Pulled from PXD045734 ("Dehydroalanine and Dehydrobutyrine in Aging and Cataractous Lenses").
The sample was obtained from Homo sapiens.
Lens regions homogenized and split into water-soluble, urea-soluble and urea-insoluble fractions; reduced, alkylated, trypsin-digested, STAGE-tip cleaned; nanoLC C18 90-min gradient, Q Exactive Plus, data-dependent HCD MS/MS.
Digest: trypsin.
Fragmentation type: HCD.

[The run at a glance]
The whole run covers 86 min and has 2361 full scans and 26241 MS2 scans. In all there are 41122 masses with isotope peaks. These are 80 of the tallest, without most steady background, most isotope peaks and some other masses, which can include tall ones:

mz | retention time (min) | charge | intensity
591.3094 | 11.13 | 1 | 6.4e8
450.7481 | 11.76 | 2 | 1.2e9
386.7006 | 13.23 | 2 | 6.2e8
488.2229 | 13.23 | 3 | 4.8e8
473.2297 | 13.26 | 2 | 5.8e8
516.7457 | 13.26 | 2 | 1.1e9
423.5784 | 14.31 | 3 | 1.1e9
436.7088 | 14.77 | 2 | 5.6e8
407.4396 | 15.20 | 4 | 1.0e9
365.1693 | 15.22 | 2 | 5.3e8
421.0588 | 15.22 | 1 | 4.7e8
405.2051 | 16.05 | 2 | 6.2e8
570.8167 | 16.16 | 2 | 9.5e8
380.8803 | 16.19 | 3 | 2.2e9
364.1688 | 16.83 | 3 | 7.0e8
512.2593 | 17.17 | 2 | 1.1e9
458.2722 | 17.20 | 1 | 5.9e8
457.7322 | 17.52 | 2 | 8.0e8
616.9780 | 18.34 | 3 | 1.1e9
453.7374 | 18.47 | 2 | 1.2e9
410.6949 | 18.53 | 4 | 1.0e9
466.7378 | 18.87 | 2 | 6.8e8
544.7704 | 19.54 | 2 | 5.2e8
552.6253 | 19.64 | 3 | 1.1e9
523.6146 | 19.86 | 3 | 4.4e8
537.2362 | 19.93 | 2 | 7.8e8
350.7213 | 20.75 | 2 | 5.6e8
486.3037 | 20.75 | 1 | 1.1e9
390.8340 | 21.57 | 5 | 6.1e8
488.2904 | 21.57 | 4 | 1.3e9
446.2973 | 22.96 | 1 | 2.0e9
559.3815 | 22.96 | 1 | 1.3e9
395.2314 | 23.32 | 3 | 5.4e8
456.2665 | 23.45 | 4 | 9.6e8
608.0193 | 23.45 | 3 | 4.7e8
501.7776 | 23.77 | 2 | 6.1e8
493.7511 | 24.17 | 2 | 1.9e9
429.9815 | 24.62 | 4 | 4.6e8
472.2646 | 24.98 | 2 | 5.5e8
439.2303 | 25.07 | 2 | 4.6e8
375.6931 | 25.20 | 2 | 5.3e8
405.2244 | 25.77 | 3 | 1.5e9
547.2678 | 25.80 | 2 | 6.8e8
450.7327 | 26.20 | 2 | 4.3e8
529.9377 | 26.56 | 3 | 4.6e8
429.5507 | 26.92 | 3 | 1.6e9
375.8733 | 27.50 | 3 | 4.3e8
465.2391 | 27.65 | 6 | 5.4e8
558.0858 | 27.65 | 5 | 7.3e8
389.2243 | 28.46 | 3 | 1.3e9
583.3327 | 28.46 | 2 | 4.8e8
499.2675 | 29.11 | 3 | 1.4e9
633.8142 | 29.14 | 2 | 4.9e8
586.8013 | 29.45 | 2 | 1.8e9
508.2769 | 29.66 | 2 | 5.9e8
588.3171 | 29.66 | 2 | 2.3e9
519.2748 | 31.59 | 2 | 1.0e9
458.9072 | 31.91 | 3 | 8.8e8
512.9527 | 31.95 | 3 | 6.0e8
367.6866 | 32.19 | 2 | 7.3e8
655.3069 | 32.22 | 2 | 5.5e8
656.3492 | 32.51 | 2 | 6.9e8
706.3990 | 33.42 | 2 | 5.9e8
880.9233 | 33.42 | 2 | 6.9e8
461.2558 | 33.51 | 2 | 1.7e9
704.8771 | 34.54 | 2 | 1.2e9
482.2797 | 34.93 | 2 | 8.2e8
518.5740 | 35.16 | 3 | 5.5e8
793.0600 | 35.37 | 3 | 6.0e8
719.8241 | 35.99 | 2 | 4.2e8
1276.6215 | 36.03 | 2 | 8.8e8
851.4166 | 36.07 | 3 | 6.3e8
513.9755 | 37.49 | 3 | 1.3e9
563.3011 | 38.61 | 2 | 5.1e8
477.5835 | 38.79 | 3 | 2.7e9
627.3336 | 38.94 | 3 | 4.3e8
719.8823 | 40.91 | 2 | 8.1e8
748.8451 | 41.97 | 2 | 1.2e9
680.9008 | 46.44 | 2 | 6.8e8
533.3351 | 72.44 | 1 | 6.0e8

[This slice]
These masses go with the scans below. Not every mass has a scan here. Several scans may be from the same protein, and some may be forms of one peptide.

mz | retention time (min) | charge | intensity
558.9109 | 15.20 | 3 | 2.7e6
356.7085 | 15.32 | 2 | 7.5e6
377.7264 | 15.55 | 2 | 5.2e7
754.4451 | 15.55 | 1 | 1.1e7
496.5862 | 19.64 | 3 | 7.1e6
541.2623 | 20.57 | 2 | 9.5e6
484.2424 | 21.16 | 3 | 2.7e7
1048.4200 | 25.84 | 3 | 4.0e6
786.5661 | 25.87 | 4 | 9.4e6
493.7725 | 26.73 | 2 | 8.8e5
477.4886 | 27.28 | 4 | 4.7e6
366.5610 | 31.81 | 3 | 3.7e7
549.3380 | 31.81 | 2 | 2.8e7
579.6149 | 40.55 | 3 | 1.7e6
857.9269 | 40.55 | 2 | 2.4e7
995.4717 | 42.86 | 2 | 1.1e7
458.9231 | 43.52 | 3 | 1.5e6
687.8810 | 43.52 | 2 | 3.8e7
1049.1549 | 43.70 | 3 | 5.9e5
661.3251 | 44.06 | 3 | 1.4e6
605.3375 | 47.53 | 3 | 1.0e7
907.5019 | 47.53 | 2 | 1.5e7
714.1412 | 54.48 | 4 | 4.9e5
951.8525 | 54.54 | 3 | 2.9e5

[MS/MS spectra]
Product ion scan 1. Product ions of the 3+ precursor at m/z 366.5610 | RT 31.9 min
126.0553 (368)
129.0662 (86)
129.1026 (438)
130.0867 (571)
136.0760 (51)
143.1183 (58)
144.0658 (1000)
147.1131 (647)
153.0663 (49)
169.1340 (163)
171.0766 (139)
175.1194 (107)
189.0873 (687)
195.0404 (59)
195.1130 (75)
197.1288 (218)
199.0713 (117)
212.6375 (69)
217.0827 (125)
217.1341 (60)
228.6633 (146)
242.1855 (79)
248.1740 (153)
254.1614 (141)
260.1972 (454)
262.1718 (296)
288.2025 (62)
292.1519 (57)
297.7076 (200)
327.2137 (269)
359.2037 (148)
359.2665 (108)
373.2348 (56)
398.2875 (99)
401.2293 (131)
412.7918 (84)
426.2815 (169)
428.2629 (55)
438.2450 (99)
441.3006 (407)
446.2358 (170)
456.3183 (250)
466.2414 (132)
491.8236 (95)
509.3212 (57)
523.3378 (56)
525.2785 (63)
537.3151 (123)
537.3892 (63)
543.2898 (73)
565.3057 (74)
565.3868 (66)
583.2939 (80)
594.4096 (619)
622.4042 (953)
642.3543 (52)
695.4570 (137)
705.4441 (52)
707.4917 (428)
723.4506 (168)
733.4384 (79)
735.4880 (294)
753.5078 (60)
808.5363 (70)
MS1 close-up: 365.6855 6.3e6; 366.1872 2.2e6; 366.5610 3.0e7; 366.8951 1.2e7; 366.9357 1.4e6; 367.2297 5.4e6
Fragment ions: 147.1131 y1; 260.1972 y2; 359.2665 y3; 456.3183 y4; 228.6633 y4++; 412.7918 y7++; 441.3006 y8++; 491.8236 y9++; 217.0827 b2; 543.2898 b5; 642.3543 b6; 129.1026 y1-H2O; 130.0867 y1-NH3; 242.1855 y2-H2O; 199.0713 b2-H2O; 525.2785 b5-H2O; 189.0873 a2; 327.2137 internal-GLR; 426.2815 internal-GLRV; 428.2629 internal-TGLR
Possible identities: {"DTGLRVPVIK": "99%"}
From: Lens epithelial cell protein LEP503 (LENEP, Q9Y5L5)

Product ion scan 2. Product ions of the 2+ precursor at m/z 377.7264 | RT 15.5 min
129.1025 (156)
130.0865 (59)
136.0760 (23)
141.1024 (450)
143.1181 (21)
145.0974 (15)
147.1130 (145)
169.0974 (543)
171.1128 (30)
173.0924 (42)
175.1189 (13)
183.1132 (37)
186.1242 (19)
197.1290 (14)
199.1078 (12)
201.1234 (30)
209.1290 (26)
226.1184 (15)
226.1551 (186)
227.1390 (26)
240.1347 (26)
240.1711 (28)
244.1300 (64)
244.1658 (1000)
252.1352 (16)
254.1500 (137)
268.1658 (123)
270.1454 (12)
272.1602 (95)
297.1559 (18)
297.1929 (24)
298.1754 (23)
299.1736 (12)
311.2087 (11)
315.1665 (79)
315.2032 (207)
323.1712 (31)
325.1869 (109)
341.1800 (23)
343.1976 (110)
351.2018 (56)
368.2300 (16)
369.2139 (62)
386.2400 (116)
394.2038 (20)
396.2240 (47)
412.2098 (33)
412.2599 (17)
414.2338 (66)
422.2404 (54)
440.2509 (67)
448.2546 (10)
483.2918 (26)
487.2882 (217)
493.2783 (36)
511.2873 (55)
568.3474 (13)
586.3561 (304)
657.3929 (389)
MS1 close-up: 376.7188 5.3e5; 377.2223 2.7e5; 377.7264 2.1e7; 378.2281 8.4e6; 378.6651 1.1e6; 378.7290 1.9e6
Fragment ions: 147.1130 y1; 244.1658 y2; 315.2032 y3; 386.2400 y4; 487.2882 y5; 586.3561 y6; 657.3929 y7; 169.0974 b2; 268.1658 b3; 369.2139 b4; 440.2509 b5; 511.2873 b6; 129.1025 y1-H2O; 130.0865 y1-NH3; 226.1551 y2-H2O; 227.1390 y2-NH3; 297.1929 y3-H2O; 298.1754 y3-NH3; 368.2300 y4-H2O; 568.3474 y6-H2O; 351.2018 b4-H2O; 422.2404 b5-H2O; 493.2783 b6-H2O; 141.1024 a2; 240.1711 a3; 483.2918 a6; 143.1181 internal-AV-CO; 145.0974 internal-TA-CO; 171.1128 internal-AV; 173.0924 internal-TA; 183.1132 internal-VT-H2O; 201.1234 internal-VT; 226.1184 internal-TAA-H2O; 240.1347 internal-AAP; 244.1300 internal-TAA; 254.1500 internal-AVT-H2O; 272.1602 internal-AVT; 341.1800 internal-TAAP; 343.1976 internal-AVTA
Possible identities: {"PAVTAAPK": "90%"}

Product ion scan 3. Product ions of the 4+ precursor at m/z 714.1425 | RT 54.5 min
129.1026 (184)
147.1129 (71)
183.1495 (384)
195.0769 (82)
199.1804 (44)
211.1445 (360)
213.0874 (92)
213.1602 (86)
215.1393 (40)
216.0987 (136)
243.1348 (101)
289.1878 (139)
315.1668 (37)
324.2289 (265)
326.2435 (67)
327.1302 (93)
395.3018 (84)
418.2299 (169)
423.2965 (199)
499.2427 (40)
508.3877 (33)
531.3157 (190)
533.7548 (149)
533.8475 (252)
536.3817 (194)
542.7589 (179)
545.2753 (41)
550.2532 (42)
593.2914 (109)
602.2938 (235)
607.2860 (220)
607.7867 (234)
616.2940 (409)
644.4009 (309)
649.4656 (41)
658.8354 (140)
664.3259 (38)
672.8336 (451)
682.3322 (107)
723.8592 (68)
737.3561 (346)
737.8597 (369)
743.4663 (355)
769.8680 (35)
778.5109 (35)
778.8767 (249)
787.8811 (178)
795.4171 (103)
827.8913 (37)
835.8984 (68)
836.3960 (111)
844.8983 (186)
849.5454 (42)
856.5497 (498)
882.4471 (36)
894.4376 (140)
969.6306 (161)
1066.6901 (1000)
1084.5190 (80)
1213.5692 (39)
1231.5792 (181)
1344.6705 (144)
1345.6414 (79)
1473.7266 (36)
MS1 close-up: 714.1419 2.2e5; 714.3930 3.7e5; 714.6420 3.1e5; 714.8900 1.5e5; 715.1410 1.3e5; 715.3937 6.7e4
Fragment ions: 147.1129 y1; 289.1878 y3; 418.2299 y4; 531.3157 y5; 644.4009 y6; 743.4663 y7; 856.5497 y8; 969.6306 y9; 1066.6901 y10; 533.8475 y10++; 545.2753 b5; 682.3322 b6; 795.4171 b7; 882.4471 b8; 499.2427 b9++; 1084.5190 b10; 542.7589 b10++; 1231.5792 b11; 616.2940 b11++; 1344.6705 b12; 672.8336 b12++; 737.3561 b13++; 787.8811 b14++; 844.8983 b15++; 894.4376 b16++; 129.1026 y1-H2O; 664.3259 b6-H2O; 533.7548 b10-H2O++; 1213.5692 b11-H2O; 607.2860 b11-H2O++; 607.7867 b11-NH3++; 778.8767 b14-H2O++; 835.8984 b15-H2O++; 836.3960 b15-NH3++; 183.1495 internal-PL-CO; 211.1445 internal-PL; 213.1602 internal-LV; 215.1393 internal-LE-CO; 216.0987 internal-TN; 243.1348 internal-LE; 315.1668 internal-TNV; 324.2289 internal-PLL; 326.2435 internal-LLV; 423.2965 internal-VPLL; 536.3817 internal-PLLVL; 649.4656 internal-PLLVLI; 737.8597 b13++ iso1
Possible identities: {"KAVMDHISDSFLETNVPLLVLIEAAK": "99%"}
From: Catenin alpha-2 (CTNNA2, P26232)

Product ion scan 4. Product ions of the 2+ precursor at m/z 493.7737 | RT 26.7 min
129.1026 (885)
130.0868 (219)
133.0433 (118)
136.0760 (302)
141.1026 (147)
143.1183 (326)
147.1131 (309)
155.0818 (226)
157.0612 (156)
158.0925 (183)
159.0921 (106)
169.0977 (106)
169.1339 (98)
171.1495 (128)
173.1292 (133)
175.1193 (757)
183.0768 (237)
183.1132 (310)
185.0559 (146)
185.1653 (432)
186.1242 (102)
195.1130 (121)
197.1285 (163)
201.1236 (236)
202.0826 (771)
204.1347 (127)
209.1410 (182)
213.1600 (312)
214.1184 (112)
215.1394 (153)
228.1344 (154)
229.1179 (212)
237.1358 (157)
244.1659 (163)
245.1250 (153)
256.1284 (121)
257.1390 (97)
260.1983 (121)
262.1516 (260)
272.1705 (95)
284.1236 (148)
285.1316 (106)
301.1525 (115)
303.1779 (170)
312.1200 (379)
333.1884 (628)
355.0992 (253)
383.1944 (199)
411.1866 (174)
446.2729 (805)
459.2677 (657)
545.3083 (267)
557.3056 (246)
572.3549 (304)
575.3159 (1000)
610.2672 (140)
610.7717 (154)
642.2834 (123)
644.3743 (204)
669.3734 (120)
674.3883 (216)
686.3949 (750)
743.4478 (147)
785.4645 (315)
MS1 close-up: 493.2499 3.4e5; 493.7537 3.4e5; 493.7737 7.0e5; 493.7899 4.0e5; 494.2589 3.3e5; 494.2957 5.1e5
Fragment ions: 175.1193 y1; 459.2677 y4; 572.3549 y5; 686.3949 y6; 785.4645 y7; 202.0826 b2; 301.1525 b3; 158.0925 y1-NH3; 669.3734 y6-NH3; 185.0559 b2-NH3; 284.1236 b3-NH3
Possible identities: {"SNVNIGNLR": "90%"}
From: Phosphatidylinositide phosphatase SAC2 (INPP5F, Q9Y2H2)

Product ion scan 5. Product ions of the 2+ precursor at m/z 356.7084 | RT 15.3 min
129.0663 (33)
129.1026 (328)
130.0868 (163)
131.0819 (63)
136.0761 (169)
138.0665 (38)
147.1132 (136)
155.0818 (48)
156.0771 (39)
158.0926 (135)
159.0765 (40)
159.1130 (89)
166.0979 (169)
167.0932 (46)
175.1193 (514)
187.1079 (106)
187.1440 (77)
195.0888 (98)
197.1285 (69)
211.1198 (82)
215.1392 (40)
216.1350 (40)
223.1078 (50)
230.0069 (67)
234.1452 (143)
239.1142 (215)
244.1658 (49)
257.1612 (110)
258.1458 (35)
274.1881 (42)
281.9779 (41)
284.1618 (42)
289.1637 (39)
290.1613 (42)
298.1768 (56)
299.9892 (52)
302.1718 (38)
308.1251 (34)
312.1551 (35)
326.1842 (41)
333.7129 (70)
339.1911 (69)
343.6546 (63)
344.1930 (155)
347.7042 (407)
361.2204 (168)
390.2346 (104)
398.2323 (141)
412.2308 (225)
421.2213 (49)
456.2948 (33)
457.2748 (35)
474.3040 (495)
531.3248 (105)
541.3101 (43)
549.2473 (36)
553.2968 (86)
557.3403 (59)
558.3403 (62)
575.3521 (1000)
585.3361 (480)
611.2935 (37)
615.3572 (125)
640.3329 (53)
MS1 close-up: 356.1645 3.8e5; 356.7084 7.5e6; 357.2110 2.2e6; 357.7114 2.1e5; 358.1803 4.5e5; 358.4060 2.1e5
Fragment ions: no ion series assigned
Possible identities: none found

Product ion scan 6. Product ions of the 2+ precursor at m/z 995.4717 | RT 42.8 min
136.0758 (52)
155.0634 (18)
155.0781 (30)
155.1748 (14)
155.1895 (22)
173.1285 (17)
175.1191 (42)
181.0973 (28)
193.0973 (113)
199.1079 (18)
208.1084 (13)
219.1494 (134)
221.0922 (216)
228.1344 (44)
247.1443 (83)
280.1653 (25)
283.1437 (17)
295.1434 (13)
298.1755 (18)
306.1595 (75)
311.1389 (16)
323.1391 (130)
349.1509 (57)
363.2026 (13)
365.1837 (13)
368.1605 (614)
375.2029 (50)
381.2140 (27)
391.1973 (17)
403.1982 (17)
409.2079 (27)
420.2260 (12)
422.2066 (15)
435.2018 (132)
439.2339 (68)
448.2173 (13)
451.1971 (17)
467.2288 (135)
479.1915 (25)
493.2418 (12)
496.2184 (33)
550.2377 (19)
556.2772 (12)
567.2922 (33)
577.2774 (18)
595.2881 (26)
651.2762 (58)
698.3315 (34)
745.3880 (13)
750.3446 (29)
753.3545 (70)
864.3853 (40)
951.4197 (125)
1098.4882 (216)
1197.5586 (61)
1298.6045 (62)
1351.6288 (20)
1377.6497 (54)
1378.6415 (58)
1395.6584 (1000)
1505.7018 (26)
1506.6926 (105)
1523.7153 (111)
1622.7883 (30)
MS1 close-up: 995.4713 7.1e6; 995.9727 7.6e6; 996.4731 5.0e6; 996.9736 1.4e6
Fragment ions: 175.1191 y1; 306.1595 y2; 435.2018 y3; 651.2762 y5; 750.3446 y6; 864.3853 y7; 951.4197 y8; 1098.4882 y9; 1197.5586 y10; 1298.6045 y11; 1395.6584 y12; 698.3315 y12++; 1523.7153 y13; 1622.7883 y14; 221.0922 b2; 368.1605 b3; 467.2288 b4; 595.2881 b5; 1377.6497 y12-H2O; 1378.6415 y12-NH3; 1505.7018 y13-H2O; 1506.6926 y13-NH3; 753.3545 y13-H2O++; 577.2774 b5-H2O; 193.0973 a2; 439.2339 a4; 567.2922 a5; 181.0973 internal-PT-H2O; 199.1079 internal-PT; 219.1494 internal-FV-CO; 228.1344 internal-VQ; 247.1443 internal-FV; 280.1653 internal-PTV-H2O; 283.1437 internal-YF-CO; 298.1755 internal-PTV; 311.1389 internal-YF; 349.1509 internal-FSN; 375.2029 internal-FVQ; 448.2173 internal-VFSN; 136.0758 immonium Y
Possible identities: {"GYFVQPTVFSNVTDEMR": "99%"}
From: Aldehyde dehydrogenase 1A1 (ALDH1A1, P00352)

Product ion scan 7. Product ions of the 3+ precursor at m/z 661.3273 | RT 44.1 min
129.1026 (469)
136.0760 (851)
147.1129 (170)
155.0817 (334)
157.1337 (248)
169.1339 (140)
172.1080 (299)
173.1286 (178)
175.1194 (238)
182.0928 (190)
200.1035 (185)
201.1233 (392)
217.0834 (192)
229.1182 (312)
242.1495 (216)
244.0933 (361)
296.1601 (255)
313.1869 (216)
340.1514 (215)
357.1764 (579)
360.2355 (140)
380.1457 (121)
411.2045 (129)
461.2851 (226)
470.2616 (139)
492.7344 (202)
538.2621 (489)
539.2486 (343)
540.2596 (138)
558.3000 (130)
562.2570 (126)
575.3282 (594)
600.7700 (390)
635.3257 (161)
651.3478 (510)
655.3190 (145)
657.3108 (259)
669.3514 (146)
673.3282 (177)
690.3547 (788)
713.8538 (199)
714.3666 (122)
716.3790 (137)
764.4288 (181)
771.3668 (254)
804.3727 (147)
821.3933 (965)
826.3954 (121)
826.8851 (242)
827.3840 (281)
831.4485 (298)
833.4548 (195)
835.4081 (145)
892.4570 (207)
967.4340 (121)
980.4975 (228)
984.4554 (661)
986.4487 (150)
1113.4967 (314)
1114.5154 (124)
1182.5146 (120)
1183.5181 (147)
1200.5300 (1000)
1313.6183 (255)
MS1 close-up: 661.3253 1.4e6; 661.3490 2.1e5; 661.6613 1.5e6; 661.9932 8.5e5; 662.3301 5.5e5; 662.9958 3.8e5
Fragment ions: 147.1129 y1; 360.2355 y3; 461.2851 y4; 575.3282 y5; 690.3547 y6; 821.3933 y7; 411.2045 y7++; 984.4554 y8; 492.7344 y8++; 1113.4967 y9; 1200.5300 y10; 600.7700 y10++; 1313.6183 y11; 657.3108 y11++; 713.8538 y12++; 771.3668 y13++; 200.1035 b2; 313.1869 b3; 669.3514 b6; 129.1026 y1-H2O; 558.3000 y5-NH3; 673.3282 y6-NH3; 804.3727 y7-NH3; 967.4340 y8-NH3; 1182.5146 y10-H2O; 1183.5181 y10-NH3; 826.3954 y14-H2O++; 826.8851 y14-NH3++; 182.0928 b2-H2O; 296.1601 b3-NH3; 538.2621 b5-H2O; 539.2486 b5-NH3; 651.3478 b6-H2O; 764.4288 b7-H2O; 980.4975 b9-H2O; 172.1080 a2; 655.3190 prec-H2O+++; 173.1286 internal-LS-CO; 201.1233 internal-LS; 217.0834 internal-SE; 229.1182 internal-DL; 242.1495 internal-LQ; 244.0933 internal-QD; 357.1764 internal-LQD; 380.1457 internal-SEY; 470.2616 internal-LQDL; 136.0760 immonium Y; 827.3840 y14-NH3++ iso1
Possible identities: {"QALQDLLSEYMN[+0.9840]NTGRK": "98%"}
From: Catenin alpha-2 (CTNNA2, P26232)

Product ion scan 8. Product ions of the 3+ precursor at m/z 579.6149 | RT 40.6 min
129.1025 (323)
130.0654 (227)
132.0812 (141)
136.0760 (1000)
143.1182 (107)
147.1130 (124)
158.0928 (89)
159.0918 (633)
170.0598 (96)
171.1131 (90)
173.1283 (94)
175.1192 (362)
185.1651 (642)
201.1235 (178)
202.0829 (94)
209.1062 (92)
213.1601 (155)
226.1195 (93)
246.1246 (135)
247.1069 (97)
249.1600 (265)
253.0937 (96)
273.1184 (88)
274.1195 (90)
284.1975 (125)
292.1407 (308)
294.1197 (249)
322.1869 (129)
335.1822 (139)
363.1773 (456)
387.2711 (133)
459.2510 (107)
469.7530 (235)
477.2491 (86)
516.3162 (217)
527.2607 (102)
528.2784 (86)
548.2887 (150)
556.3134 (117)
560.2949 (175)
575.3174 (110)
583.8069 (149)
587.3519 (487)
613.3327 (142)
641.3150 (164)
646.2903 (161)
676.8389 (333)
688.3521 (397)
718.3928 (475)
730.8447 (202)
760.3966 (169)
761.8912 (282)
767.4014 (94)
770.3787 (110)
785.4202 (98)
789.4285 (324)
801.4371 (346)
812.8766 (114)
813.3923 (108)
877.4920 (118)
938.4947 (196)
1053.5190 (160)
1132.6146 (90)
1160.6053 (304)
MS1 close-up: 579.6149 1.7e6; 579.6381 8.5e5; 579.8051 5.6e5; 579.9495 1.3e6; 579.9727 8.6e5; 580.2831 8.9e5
Fragment ions: 147.1130 y1; 477.2491 y4; 548.2887 y5; 730.8447 y13++; 129.1025 y1-H2O; 249.1600 a2; 136.0760 immonium Y
Possible identities: {"LYSNAYLNDLAGC[+57.0215]IK with a sodium ion in place of a proton (+21.982 Da); the site is not settled": "40%", "something unlisted": "60%"}
From: Aldehyde dehydrogenase 1A1 (ALDH1A1, P00352), if the peptide is right

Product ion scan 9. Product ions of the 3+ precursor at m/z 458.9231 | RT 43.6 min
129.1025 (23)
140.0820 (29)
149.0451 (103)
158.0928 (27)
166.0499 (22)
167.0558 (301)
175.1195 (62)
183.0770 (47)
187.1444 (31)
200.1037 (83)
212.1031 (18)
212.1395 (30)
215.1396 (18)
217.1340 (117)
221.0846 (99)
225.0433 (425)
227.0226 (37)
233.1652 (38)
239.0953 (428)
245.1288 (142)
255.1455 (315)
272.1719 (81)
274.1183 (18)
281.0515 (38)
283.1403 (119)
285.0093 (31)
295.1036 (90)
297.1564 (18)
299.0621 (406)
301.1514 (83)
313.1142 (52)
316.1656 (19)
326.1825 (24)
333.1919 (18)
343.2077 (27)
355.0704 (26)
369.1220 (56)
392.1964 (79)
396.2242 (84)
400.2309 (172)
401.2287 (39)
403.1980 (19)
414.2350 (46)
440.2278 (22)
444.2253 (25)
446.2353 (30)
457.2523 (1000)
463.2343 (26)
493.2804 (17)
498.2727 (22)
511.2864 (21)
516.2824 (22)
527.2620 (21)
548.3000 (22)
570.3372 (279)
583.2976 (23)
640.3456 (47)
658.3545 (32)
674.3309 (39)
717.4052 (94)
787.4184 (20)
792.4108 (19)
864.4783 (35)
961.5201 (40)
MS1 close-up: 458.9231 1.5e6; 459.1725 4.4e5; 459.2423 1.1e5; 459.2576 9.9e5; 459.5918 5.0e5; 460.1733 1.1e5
Fragment ions: 175.1195 y1; 272.1719 y2; 343.2077 y3; 400.2309 y4; 457.2523 y5; 570.3372 y6; 717.4052 y7; 864.4783 y8; 961.5201 y9; 200.1037 b2; 301.1514 b3; 414.2350 b4; 511.2864 b5; 658.3545 b6; 158.0928 y1-NH3; 255.1455 y2-NH3; 326.1825 y3-NH3; 440.2278 y5-NH3; 183.0770 b2-NH3; 283.1403 b3-H2O; 396.2242 b4-H2O; 493.2804 b5-H2O; 640.3456 b6-H2O; 787.4184 b7-H2O; 187.1444 internal-TL-CO; 215.1396 internal-TL; 217.1340 internal-PF-CO; 245.1288 internal-PF; 392.1964 internal-PFF
Possible identities: {"AQTLPFFLGGAPR": "99%"}
From: Lens epithelial cell protein LEP503 (LENEP, Q9Y5L5)

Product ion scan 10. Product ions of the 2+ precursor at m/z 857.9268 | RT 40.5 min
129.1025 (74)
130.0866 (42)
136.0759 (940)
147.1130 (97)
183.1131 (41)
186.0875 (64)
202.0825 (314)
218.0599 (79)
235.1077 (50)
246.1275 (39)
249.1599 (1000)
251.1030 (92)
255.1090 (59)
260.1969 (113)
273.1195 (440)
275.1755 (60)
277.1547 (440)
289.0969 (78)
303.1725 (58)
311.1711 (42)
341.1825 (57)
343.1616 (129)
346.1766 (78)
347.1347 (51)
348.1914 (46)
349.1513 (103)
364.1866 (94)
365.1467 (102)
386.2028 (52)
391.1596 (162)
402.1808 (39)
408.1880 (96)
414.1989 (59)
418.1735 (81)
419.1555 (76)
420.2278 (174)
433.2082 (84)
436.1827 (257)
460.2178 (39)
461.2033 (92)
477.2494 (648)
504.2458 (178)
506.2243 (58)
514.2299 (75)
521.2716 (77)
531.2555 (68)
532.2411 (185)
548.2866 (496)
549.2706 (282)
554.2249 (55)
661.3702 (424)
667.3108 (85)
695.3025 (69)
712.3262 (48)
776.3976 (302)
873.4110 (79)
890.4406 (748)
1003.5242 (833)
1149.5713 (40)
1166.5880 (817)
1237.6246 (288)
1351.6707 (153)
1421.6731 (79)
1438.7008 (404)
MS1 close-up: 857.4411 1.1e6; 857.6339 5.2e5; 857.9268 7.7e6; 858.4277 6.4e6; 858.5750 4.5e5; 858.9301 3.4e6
Fragment ions: 147.1130 y1; 260.1969 y2; 420.2278 y3; 477.2494 y4; 548.2866 y5; 661.3702 y6; 776.3976 y7; 890.4406 y8; 1003.5242 y9; 1166.5880 y10; 1237.6246 y11; 1351.6707 y12; 1438.7008 y13; 277.1547 b2; 364.1866 b3; 549.2706 b5; 712.3262 b6; 129.1025 y1-H2O; 130.0866 y1-NH3; 873.4110 y8-NH3; 1421.6731 y13-NH3; 346.1766 b3-H2O; 460.2178 b4-H2O; 461.2033 b4-NH3; 531.2555 b5-H2O; 532.2411 b5-NH3; 695.3025 b6-NH3; 249.1599 a2; 521.2716 a5; 186.0875 internal-NA; 202.0825 internal-SN; 218.0599 internal-GC[+57.0215]; 235.1077 internal-AY; 251.1030 internal-YS; 255.1090 internal-SNA-H2O; 273.1195 internal-SNA; 289.0969 internal-AGC[+57.0215]; 343.1616 internal-LND; 347.1347 internal-YSN-H2O; 348.1914 internal-AYL; 349.1513 internal-NAY; 365.1467 internal-YSN; 402.1808 internal-LAGC[+57.0215]; 414.1989 internal-NDLA; 436.1827 internal-YSNA; 506.2243 internal-YLND; 136.0759 immonium Y
Possible identities: {"LYSNAYLNDLAGC[+57.0215]IK": "99%"}
From: Aldehyde dehydrogenase 1A1 (ALDH1A1, P00352)

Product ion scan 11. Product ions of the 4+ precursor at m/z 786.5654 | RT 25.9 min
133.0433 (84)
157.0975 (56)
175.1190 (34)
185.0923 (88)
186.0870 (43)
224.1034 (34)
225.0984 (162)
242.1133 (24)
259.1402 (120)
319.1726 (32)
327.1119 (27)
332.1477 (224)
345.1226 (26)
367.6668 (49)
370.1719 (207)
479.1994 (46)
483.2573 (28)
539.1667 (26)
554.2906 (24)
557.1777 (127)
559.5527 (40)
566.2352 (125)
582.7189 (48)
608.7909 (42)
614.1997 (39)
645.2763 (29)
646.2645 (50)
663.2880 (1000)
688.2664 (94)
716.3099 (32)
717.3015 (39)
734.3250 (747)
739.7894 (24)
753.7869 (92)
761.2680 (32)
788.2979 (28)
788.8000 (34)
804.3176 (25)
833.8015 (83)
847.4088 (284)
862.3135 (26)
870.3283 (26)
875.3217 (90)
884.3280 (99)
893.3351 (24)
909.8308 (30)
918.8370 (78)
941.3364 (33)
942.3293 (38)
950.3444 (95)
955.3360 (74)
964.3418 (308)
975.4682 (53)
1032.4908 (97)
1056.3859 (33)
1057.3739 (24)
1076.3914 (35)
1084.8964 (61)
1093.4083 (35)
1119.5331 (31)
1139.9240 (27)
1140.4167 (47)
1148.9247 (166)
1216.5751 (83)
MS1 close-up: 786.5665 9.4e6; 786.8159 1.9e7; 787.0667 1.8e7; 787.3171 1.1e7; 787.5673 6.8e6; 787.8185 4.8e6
Fragment ions: 175.1190 y1; 319.1726 y3; 479.1994 y4; 566.2352 y5; 663.2880 y6; 332.1477 y6++; 734.3250 y7; 367.6668 y7++; 847.4088 y8; 975.4682 y9; 1032.4908 y10; 1216.5751 y12; 608.7909 y12++; 225.0984 b2; 557.1777 b5; 614.1997 b6; 761.2680 b7; 582.7189 b10++; 688.2664 b12++; 753.7869 b13++; 833.8015 b14++; 884.3280 b15++; 964.3418 b16++; 1056.3859 b18++; 1084.8964 b19++; 1148.9247 b20++; 645.2763 y6-H2O; 646.2645 y6-NH3; 716.3099 y7-H2O; 717.3015 y7-NH3; 539.1667 b5-H2O; 875.3217 b15-H2O++; 955.3360 b16-H2O++; 1076.3914 b19-NH3++; 1139.9240 b20-H2O++; 1140.4167 b20-NH3++; 157.0975 internal-PS-CO; 185.0923 internal-PS; 186.0870 internal-GQ; 224.1034 internal-PSG-H2O; 242.1133 internal-PSG; 327.1119 internal-C[+57.0215]PS-H2O; 345.1226 internal-C[+57.0215]PS; 370.1719 internal-PSGQ; 483.2573 internal-PSGQI; 554.2906 internal-PSGQIA; 133.0433 immonium C(cam)
Possible identities: {"HSC[+57.0215]GDGFC[+57.0215]SRPNMC[+57.0215]TC[+57.0215]PSGQIAPSC[+57.0215]GSR": "99%"}
From: Fibrillin-1 (FBN1, P35555)

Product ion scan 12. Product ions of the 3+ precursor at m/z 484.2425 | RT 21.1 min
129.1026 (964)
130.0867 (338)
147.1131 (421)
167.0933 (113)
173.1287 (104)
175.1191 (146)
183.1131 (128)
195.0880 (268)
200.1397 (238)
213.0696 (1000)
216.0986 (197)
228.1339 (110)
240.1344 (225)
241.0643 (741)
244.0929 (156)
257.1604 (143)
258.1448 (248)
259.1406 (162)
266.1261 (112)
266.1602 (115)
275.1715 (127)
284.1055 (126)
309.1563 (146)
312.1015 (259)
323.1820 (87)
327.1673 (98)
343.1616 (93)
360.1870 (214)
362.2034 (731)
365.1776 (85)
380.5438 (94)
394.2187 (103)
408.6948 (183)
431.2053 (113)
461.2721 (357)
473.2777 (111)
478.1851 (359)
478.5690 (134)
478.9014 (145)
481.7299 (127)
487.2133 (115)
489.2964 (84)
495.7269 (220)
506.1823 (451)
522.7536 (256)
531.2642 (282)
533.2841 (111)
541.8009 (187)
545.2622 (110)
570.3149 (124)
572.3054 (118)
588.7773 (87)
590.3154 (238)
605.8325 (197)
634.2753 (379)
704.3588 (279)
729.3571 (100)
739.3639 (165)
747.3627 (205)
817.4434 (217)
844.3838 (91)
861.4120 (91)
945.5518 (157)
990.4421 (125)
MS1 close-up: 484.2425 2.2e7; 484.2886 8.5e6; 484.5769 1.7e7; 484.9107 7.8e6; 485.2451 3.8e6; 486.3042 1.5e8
Fragment ions: 147.1131 y1; 275.1715 y2; 362.2034 y3; 461.2721 y4; 590.3154 y5; 704.3588 y6; 817.4434 y7; 541.8009 y9++; 570.3149 y10++; 380.5438 y10+++; 605.8325 y11++; 241.0643 b2; 312.1015 b3; 506.1823 b5; 634.2753 b6; 747.3627 b7; 861.4120 b8; 431.2053 b8++; 990.4421 b9; 495.7269 b9++; 545.2622 b10++; 588.7773 b11++; 129.1026 y1-H2O; 130.0867 y1-NH3; 257.1604 y2-H2O; 258.1448 y2-NH3; 572.3054 y5-H2O; 533.2841 y9-NH3++; 729.3571 b7-H2O; 365.1776 b7-H2O++; 844.3838 b8-NH3; 487.2133 b9-NH3++; 213.0696 a2; 284.1055 a3; 478.1851 a5; 478.5690 prec-NH3+++; 167.0933 internal-GH-CO; 195.0880 internal-GH; 200.1397 internal-LN-CO; 216.0986 internal-SQ; 228.1339 internal-LN; 244.0929 internal-NE; 266.1261 internal-AGH; 266.1602 internal-HK; 323.1820 internal-GHK; 343.1616 internal-NEV; 394.2187 internal-AGHK; 478.9014 prec-NH3+++ iso1
Possible identities: {"C[+39.9949]PAGHKLNEVSQK": "75%", "something unlisted": "25%"}
From: Fibrillin-1 (FBN1, P35555), if the peptide is right

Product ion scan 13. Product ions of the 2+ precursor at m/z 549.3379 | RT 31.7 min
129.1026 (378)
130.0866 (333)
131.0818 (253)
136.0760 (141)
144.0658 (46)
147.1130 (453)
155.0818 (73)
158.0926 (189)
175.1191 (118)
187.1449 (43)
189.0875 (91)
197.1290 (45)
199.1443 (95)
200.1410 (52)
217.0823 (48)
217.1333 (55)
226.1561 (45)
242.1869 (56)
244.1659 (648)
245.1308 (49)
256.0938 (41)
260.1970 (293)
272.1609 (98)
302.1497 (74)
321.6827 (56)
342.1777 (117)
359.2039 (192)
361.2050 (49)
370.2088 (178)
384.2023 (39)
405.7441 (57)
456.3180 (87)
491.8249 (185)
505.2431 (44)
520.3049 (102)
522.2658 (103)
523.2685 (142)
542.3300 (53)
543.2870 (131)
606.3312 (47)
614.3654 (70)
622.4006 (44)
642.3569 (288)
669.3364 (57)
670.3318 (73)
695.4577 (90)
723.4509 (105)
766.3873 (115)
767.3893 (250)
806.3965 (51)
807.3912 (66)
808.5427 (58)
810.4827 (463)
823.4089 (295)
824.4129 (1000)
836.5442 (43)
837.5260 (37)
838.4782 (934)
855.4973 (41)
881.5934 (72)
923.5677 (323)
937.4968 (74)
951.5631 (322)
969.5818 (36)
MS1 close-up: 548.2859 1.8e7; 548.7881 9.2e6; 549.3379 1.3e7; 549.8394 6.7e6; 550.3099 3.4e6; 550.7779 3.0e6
Same neutral mass as scan 1, at another charge and at about the same time. The peaks in common include scan 1's b2, b5, b6, y1, y2, y4 and y9++.
Fragment ions: 147.1130 y1; 260.1970 y2; 456.3180 y4; 881.5934 y8; 491.8249 y9++; 217.0823 b2; 543.2870 b5; 642.3569 b6; 321.6827 b6++; 370.2088 b7++; 838.4782 b8; 951.5631 b9; 129.1026 y1-H2O; 130.0866 y1-NH3; 242.1869 y2-H2O; 256.0938 b3-H2O; 361.2050 b7-H2O++; 189.0875 a2; 614.3654 a6; 810.4827 a8; 923.5677 a9; 272.1609 internal-TGL
Possible identities: {"DTGLRVPVIK": "99%"}
From: Lens epithelial cell protein LEP503 (LENEP, Q9Y5L5)

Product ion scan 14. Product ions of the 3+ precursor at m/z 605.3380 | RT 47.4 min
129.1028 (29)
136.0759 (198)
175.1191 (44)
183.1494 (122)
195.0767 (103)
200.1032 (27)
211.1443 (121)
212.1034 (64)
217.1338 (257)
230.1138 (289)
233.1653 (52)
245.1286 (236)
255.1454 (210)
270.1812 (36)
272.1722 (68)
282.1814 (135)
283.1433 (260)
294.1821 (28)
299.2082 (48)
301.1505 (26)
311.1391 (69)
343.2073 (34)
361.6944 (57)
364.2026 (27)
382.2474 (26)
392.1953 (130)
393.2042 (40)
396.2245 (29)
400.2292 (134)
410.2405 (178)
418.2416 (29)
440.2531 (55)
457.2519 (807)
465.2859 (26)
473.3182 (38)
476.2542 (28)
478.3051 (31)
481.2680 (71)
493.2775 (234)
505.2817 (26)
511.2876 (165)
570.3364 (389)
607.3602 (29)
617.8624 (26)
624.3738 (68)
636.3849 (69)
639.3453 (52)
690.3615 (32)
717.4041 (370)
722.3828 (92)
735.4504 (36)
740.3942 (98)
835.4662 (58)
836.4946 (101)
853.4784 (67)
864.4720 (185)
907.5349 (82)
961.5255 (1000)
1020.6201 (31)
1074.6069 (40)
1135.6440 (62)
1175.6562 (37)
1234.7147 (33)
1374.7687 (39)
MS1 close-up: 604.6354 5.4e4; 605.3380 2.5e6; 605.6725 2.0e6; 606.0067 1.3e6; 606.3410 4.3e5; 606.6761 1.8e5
Compared with scan 9, the neutral mass is about 439.24 Da heavier. Recurring here: scan 9's y2, y3, y4, y5, y6, y7, y8 and y9. Shifted by that mass: that scan's b2 to 639.3453 (b6 here), b3 to 740.3942 (b7 here), b4 to 853.4784 (b8 here).
Fragment ions: 175.1191 y1; 272.1722 y2; 343.2073 y3; 400.2292 y4; 457.2519 y5; 570.3364 y6; 717.4041 y7; 864.4720 y8; 961.5255 y9; 481.2680 y9++; 1074.6069 y10; 1175.6562 y11; 230.1138 b2; 440.2531 b4; 511.2876 b5; 639.3453 b6; 740.3942 b7; 853.4784 b8; 255.1454 y2-NH3; 212.1034 b2-H2O; 493.2775 b5-H2O; 722.3828 b7-H2O; 835.4662 b8-H2O; 183.1494 internal-PL-CO; 200.1032 internal-AQ; 211.1443 internal-PL; 217.1338 internal-PF-CO; 245.1286 internal-PF; 282.1814 internal-PLA; 301.1505 internal-AQT; 392.1953 internal-PFF; 410.2405 internal-QPLA; 505.2817 internal-LPFF; 624.3738 internal-PLAQTL
Possible identities: {"TQPLAQTLPFFLGGAPR": "99%"}
From: Lens epithelial cell protein LEP503 (LENEP, Q9Y5L5)

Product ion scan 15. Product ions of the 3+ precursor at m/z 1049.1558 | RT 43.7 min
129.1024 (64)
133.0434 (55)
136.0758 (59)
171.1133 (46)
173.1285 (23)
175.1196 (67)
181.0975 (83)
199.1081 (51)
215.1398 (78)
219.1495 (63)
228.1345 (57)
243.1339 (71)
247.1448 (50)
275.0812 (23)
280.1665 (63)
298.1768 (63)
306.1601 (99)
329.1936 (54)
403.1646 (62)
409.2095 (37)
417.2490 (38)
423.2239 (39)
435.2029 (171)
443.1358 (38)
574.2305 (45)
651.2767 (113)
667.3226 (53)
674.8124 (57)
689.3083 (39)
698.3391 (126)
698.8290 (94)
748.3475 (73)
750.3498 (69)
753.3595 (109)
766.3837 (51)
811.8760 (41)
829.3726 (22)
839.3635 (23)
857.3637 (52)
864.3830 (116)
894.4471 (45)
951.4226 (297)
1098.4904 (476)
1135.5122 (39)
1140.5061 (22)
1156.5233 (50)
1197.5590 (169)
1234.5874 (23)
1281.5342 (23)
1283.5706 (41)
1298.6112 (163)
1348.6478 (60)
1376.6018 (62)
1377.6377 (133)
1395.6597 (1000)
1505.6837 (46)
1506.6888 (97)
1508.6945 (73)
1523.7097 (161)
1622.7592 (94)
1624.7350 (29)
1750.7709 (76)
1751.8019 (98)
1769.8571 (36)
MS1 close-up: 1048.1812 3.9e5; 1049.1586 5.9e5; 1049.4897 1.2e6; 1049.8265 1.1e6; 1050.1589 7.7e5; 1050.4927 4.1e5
Compared with scan 6, the neutral mass is about 1155.52 Da heavier. Shared peaks include scan 6's y7, y8, y9, y10, y11, y12, y12++ and y13. Moved by the same mass: scan 6's b2 to 1376.6018 (b13 here), b4 to 1622.7592 (b15 here).
Fragment ions: 175.1196 y1; 306.1601 y2; 435.2029 y3; 651.2767 y5; 750.3498 y6; 864.3830 y7; 951.4226 y8; 1098.4904 y9; 1197.5590 y10; 1298.6112 y11; 1395.6597 y12; 698.3391 y12++; 1523.7097 y13; 1769.8571 y15; 243.1339 b2; 403.1646 b3; 574.2305 b6; 857.3637 b8; 1156.5233 b11; 1376.6018 b13; 1622.7592 b15; 811.8760 b15++; 1377.6377 y12-H2O; 1506.6888 y13-NH3; 753.3595 y13-H2O++; 1505.6837 b14-H2O; 215.1398 a2; 829.3726 a8; 171.1133 internal-PT-CO; 181.0975 internal-PT-H2O; 199.1081 internal-PT; 219.1495 internal-FV-CO; 228.1345 internal-VQ; 247.1448 internal-FV; 275.0812 internal-C[+57.0215]GG; 280.1665 internal-PTV-H2O; 298.1768 internal-PTV; 133.0434 immonium C(cam); 136.0758 immonium Y
Possible identities: {"LEC[+57.0215]GGGPWGNKGYFVQPTVFSNVTDEMR": "99%"}
From: Aldehyde dehydrogenase 1A1 (ALDH1A1, P00352)

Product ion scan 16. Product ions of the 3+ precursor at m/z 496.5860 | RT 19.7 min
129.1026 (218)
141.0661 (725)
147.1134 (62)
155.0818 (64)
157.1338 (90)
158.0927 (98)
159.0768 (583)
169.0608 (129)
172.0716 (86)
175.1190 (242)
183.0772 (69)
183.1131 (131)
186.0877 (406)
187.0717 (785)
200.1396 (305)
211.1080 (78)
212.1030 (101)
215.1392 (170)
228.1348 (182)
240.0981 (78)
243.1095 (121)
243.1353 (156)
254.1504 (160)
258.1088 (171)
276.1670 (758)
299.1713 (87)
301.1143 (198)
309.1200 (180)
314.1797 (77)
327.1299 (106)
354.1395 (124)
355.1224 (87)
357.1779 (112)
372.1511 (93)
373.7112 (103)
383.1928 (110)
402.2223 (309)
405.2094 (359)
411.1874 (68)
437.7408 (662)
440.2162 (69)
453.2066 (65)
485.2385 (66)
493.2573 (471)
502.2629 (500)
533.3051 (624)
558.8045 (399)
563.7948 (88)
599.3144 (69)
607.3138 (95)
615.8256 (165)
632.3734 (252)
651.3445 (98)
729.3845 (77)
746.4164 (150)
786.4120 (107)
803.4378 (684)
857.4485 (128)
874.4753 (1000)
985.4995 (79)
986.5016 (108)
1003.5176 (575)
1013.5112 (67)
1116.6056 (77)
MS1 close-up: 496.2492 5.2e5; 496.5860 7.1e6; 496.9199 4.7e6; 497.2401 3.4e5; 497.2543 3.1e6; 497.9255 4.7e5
Fragment ions: 175.1190 y1; 276.1670 y2; 405.2094 y3; 533.3051 y4; 632.3734 y5; 746.4164 y6; 373.7112 y6++; 803.4378 y7; 402.2223 y7++; 874.4753 y8; 437.7408 y8++; 1003.5176 y9; 502.2629 y9++; 1116.6056 y10; 558.8045 y10++; 615.8256 y11++; 651.3445 y12++; 187.0717 b2; 258.1088 b3; 372.1511 b4; 485.2385 b5; 158.0927 y1-NH3; 729.3845 y6-NH3; 786.4120 y7-NH3; 857.4485 y8-NH3; 985.4995 y9-H2O; 493.2573 y9-H2O++; 607.3138 y11-NH3++; 169.0608 b2-H2O; 240.0981 b3-H2O; 354.1395 b4-H2O; 355.1224 b4-NH3; 159.0768 a2; 172.0716 internal-GN; 186.0877 internal-AN; 200.1396 internal-NL-CO; 215.1392 internal-LE-CO; 228.1348 internal-NL; 243.1095 internal-AGN; 243.1353 internal-LE; 299.1713 internal-ANL; 301.1143 internal-DAN; 357.1779 internal-NLE
Possible identities: {"ADANLEAGNVKETR": "99%"}
From: Fibrillin-1 (FBN1, P35555)

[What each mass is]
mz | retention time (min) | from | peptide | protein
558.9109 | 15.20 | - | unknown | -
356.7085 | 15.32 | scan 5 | unknown | -
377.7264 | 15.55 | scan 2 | PAVTAAPK | -
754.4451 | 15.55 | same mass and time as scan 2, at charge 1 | PAVTAAPK | -
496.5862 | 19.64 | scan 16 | ADANLEAGNVKETR | FBN1
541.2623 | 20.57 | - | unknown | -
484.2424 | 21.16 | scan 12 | C[+39.9949]PAGHKLNEVSQK (uncertain) | FBN1, if the peptide is right
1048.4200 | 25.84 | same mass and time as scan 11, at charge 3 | HSC[+57.0215]GDGFC[+57.0215]SRPNMC[+57.0215]TC[+57.0215]PSGQIAPSC[+57.0215]GSR | FBN1
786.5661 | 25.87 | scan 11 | HSC[+57.0215]GDGFC[+57.0215]SRPNMC[+57.0215]TC[+57.0215]PSGQIAPSC[+57.0215]GSR | FBN1
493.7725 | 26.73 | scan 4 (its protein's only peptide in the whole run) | SNVNIGNLR | INPP5F (rests on one peptide)
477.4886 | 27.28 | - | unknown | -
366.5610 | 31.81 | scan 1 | DTGLRVPVIK | LENEP
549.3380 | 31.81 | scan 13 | DTGLRVPVIK | LENEP
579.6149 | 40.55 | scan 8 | LYSNAYLNDLAGC[+57.0215]IK with a sodium ion in place of a proton (+21.982 Da) (unlocalised) (only a guess) | ALDH1A1, if the peptide is right
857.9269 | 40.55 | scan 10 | LYSNAYLNDLAGC[+57.0215]IK | ALDH1A1
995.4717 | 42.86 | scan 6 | GYFVQPTVFSNVTDEMR | ALDH1A1
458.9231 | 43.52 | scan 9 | AQTLPFFLGGAPR | LENEP
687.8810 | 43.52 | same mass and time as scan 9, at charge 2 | AQTLPFFLGGAPR | LENEP
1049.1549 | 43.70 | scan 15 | LEC[+57.0215]GGGPWGNKGYFVQPTVFSNVTDEMR | ALDH1A1
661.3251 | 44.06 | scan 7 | QALQDLLSEYMN[+0.9840]NTGRK | CTNNA2
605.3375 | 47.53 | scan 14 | TQPLAQTLPFFLGGAPR | LENEP
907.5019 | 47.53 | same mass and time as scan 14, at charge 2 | TQPLAQTLPFFLGGAPR | LENEP
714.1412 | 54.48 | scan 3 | KAVMDHISDSFLETNVPLLVLIEAAK | CTNNA2
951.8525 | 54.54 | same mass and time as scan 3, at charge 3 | KAVMDHISDSFLETNVPLLVLIEAAK | CTNNA2

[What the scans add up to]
- Scans 1, 9, 13 and 14: 3 peptides of Lens epithelial cell protein LEP503 (LENEP, Q9Y5L5). These scans cover residues 5-31 of its 61 residues.
- Scans 3 and 7: 2 peptides of Catenin alpha-2 (CTNNA2, P26232). These scans cover residues 340-356 and 382-407 of its 953 residues.
- Scans 6, 10 and 15: 3 peptides of Aldehyde dehydrogenase 1A1 (ALDH1A1, P00352). These scans cover residues 114-128 and 368-395 of its 501 residues. Scan 8 may belong here too.
- Scans 11 and 16: 2 peptides of Fibrillin-1 (FBN1, P35555). These scans cover residues 25-38 and 87-114 of its 2871 residues. Scan 12 may belong here too.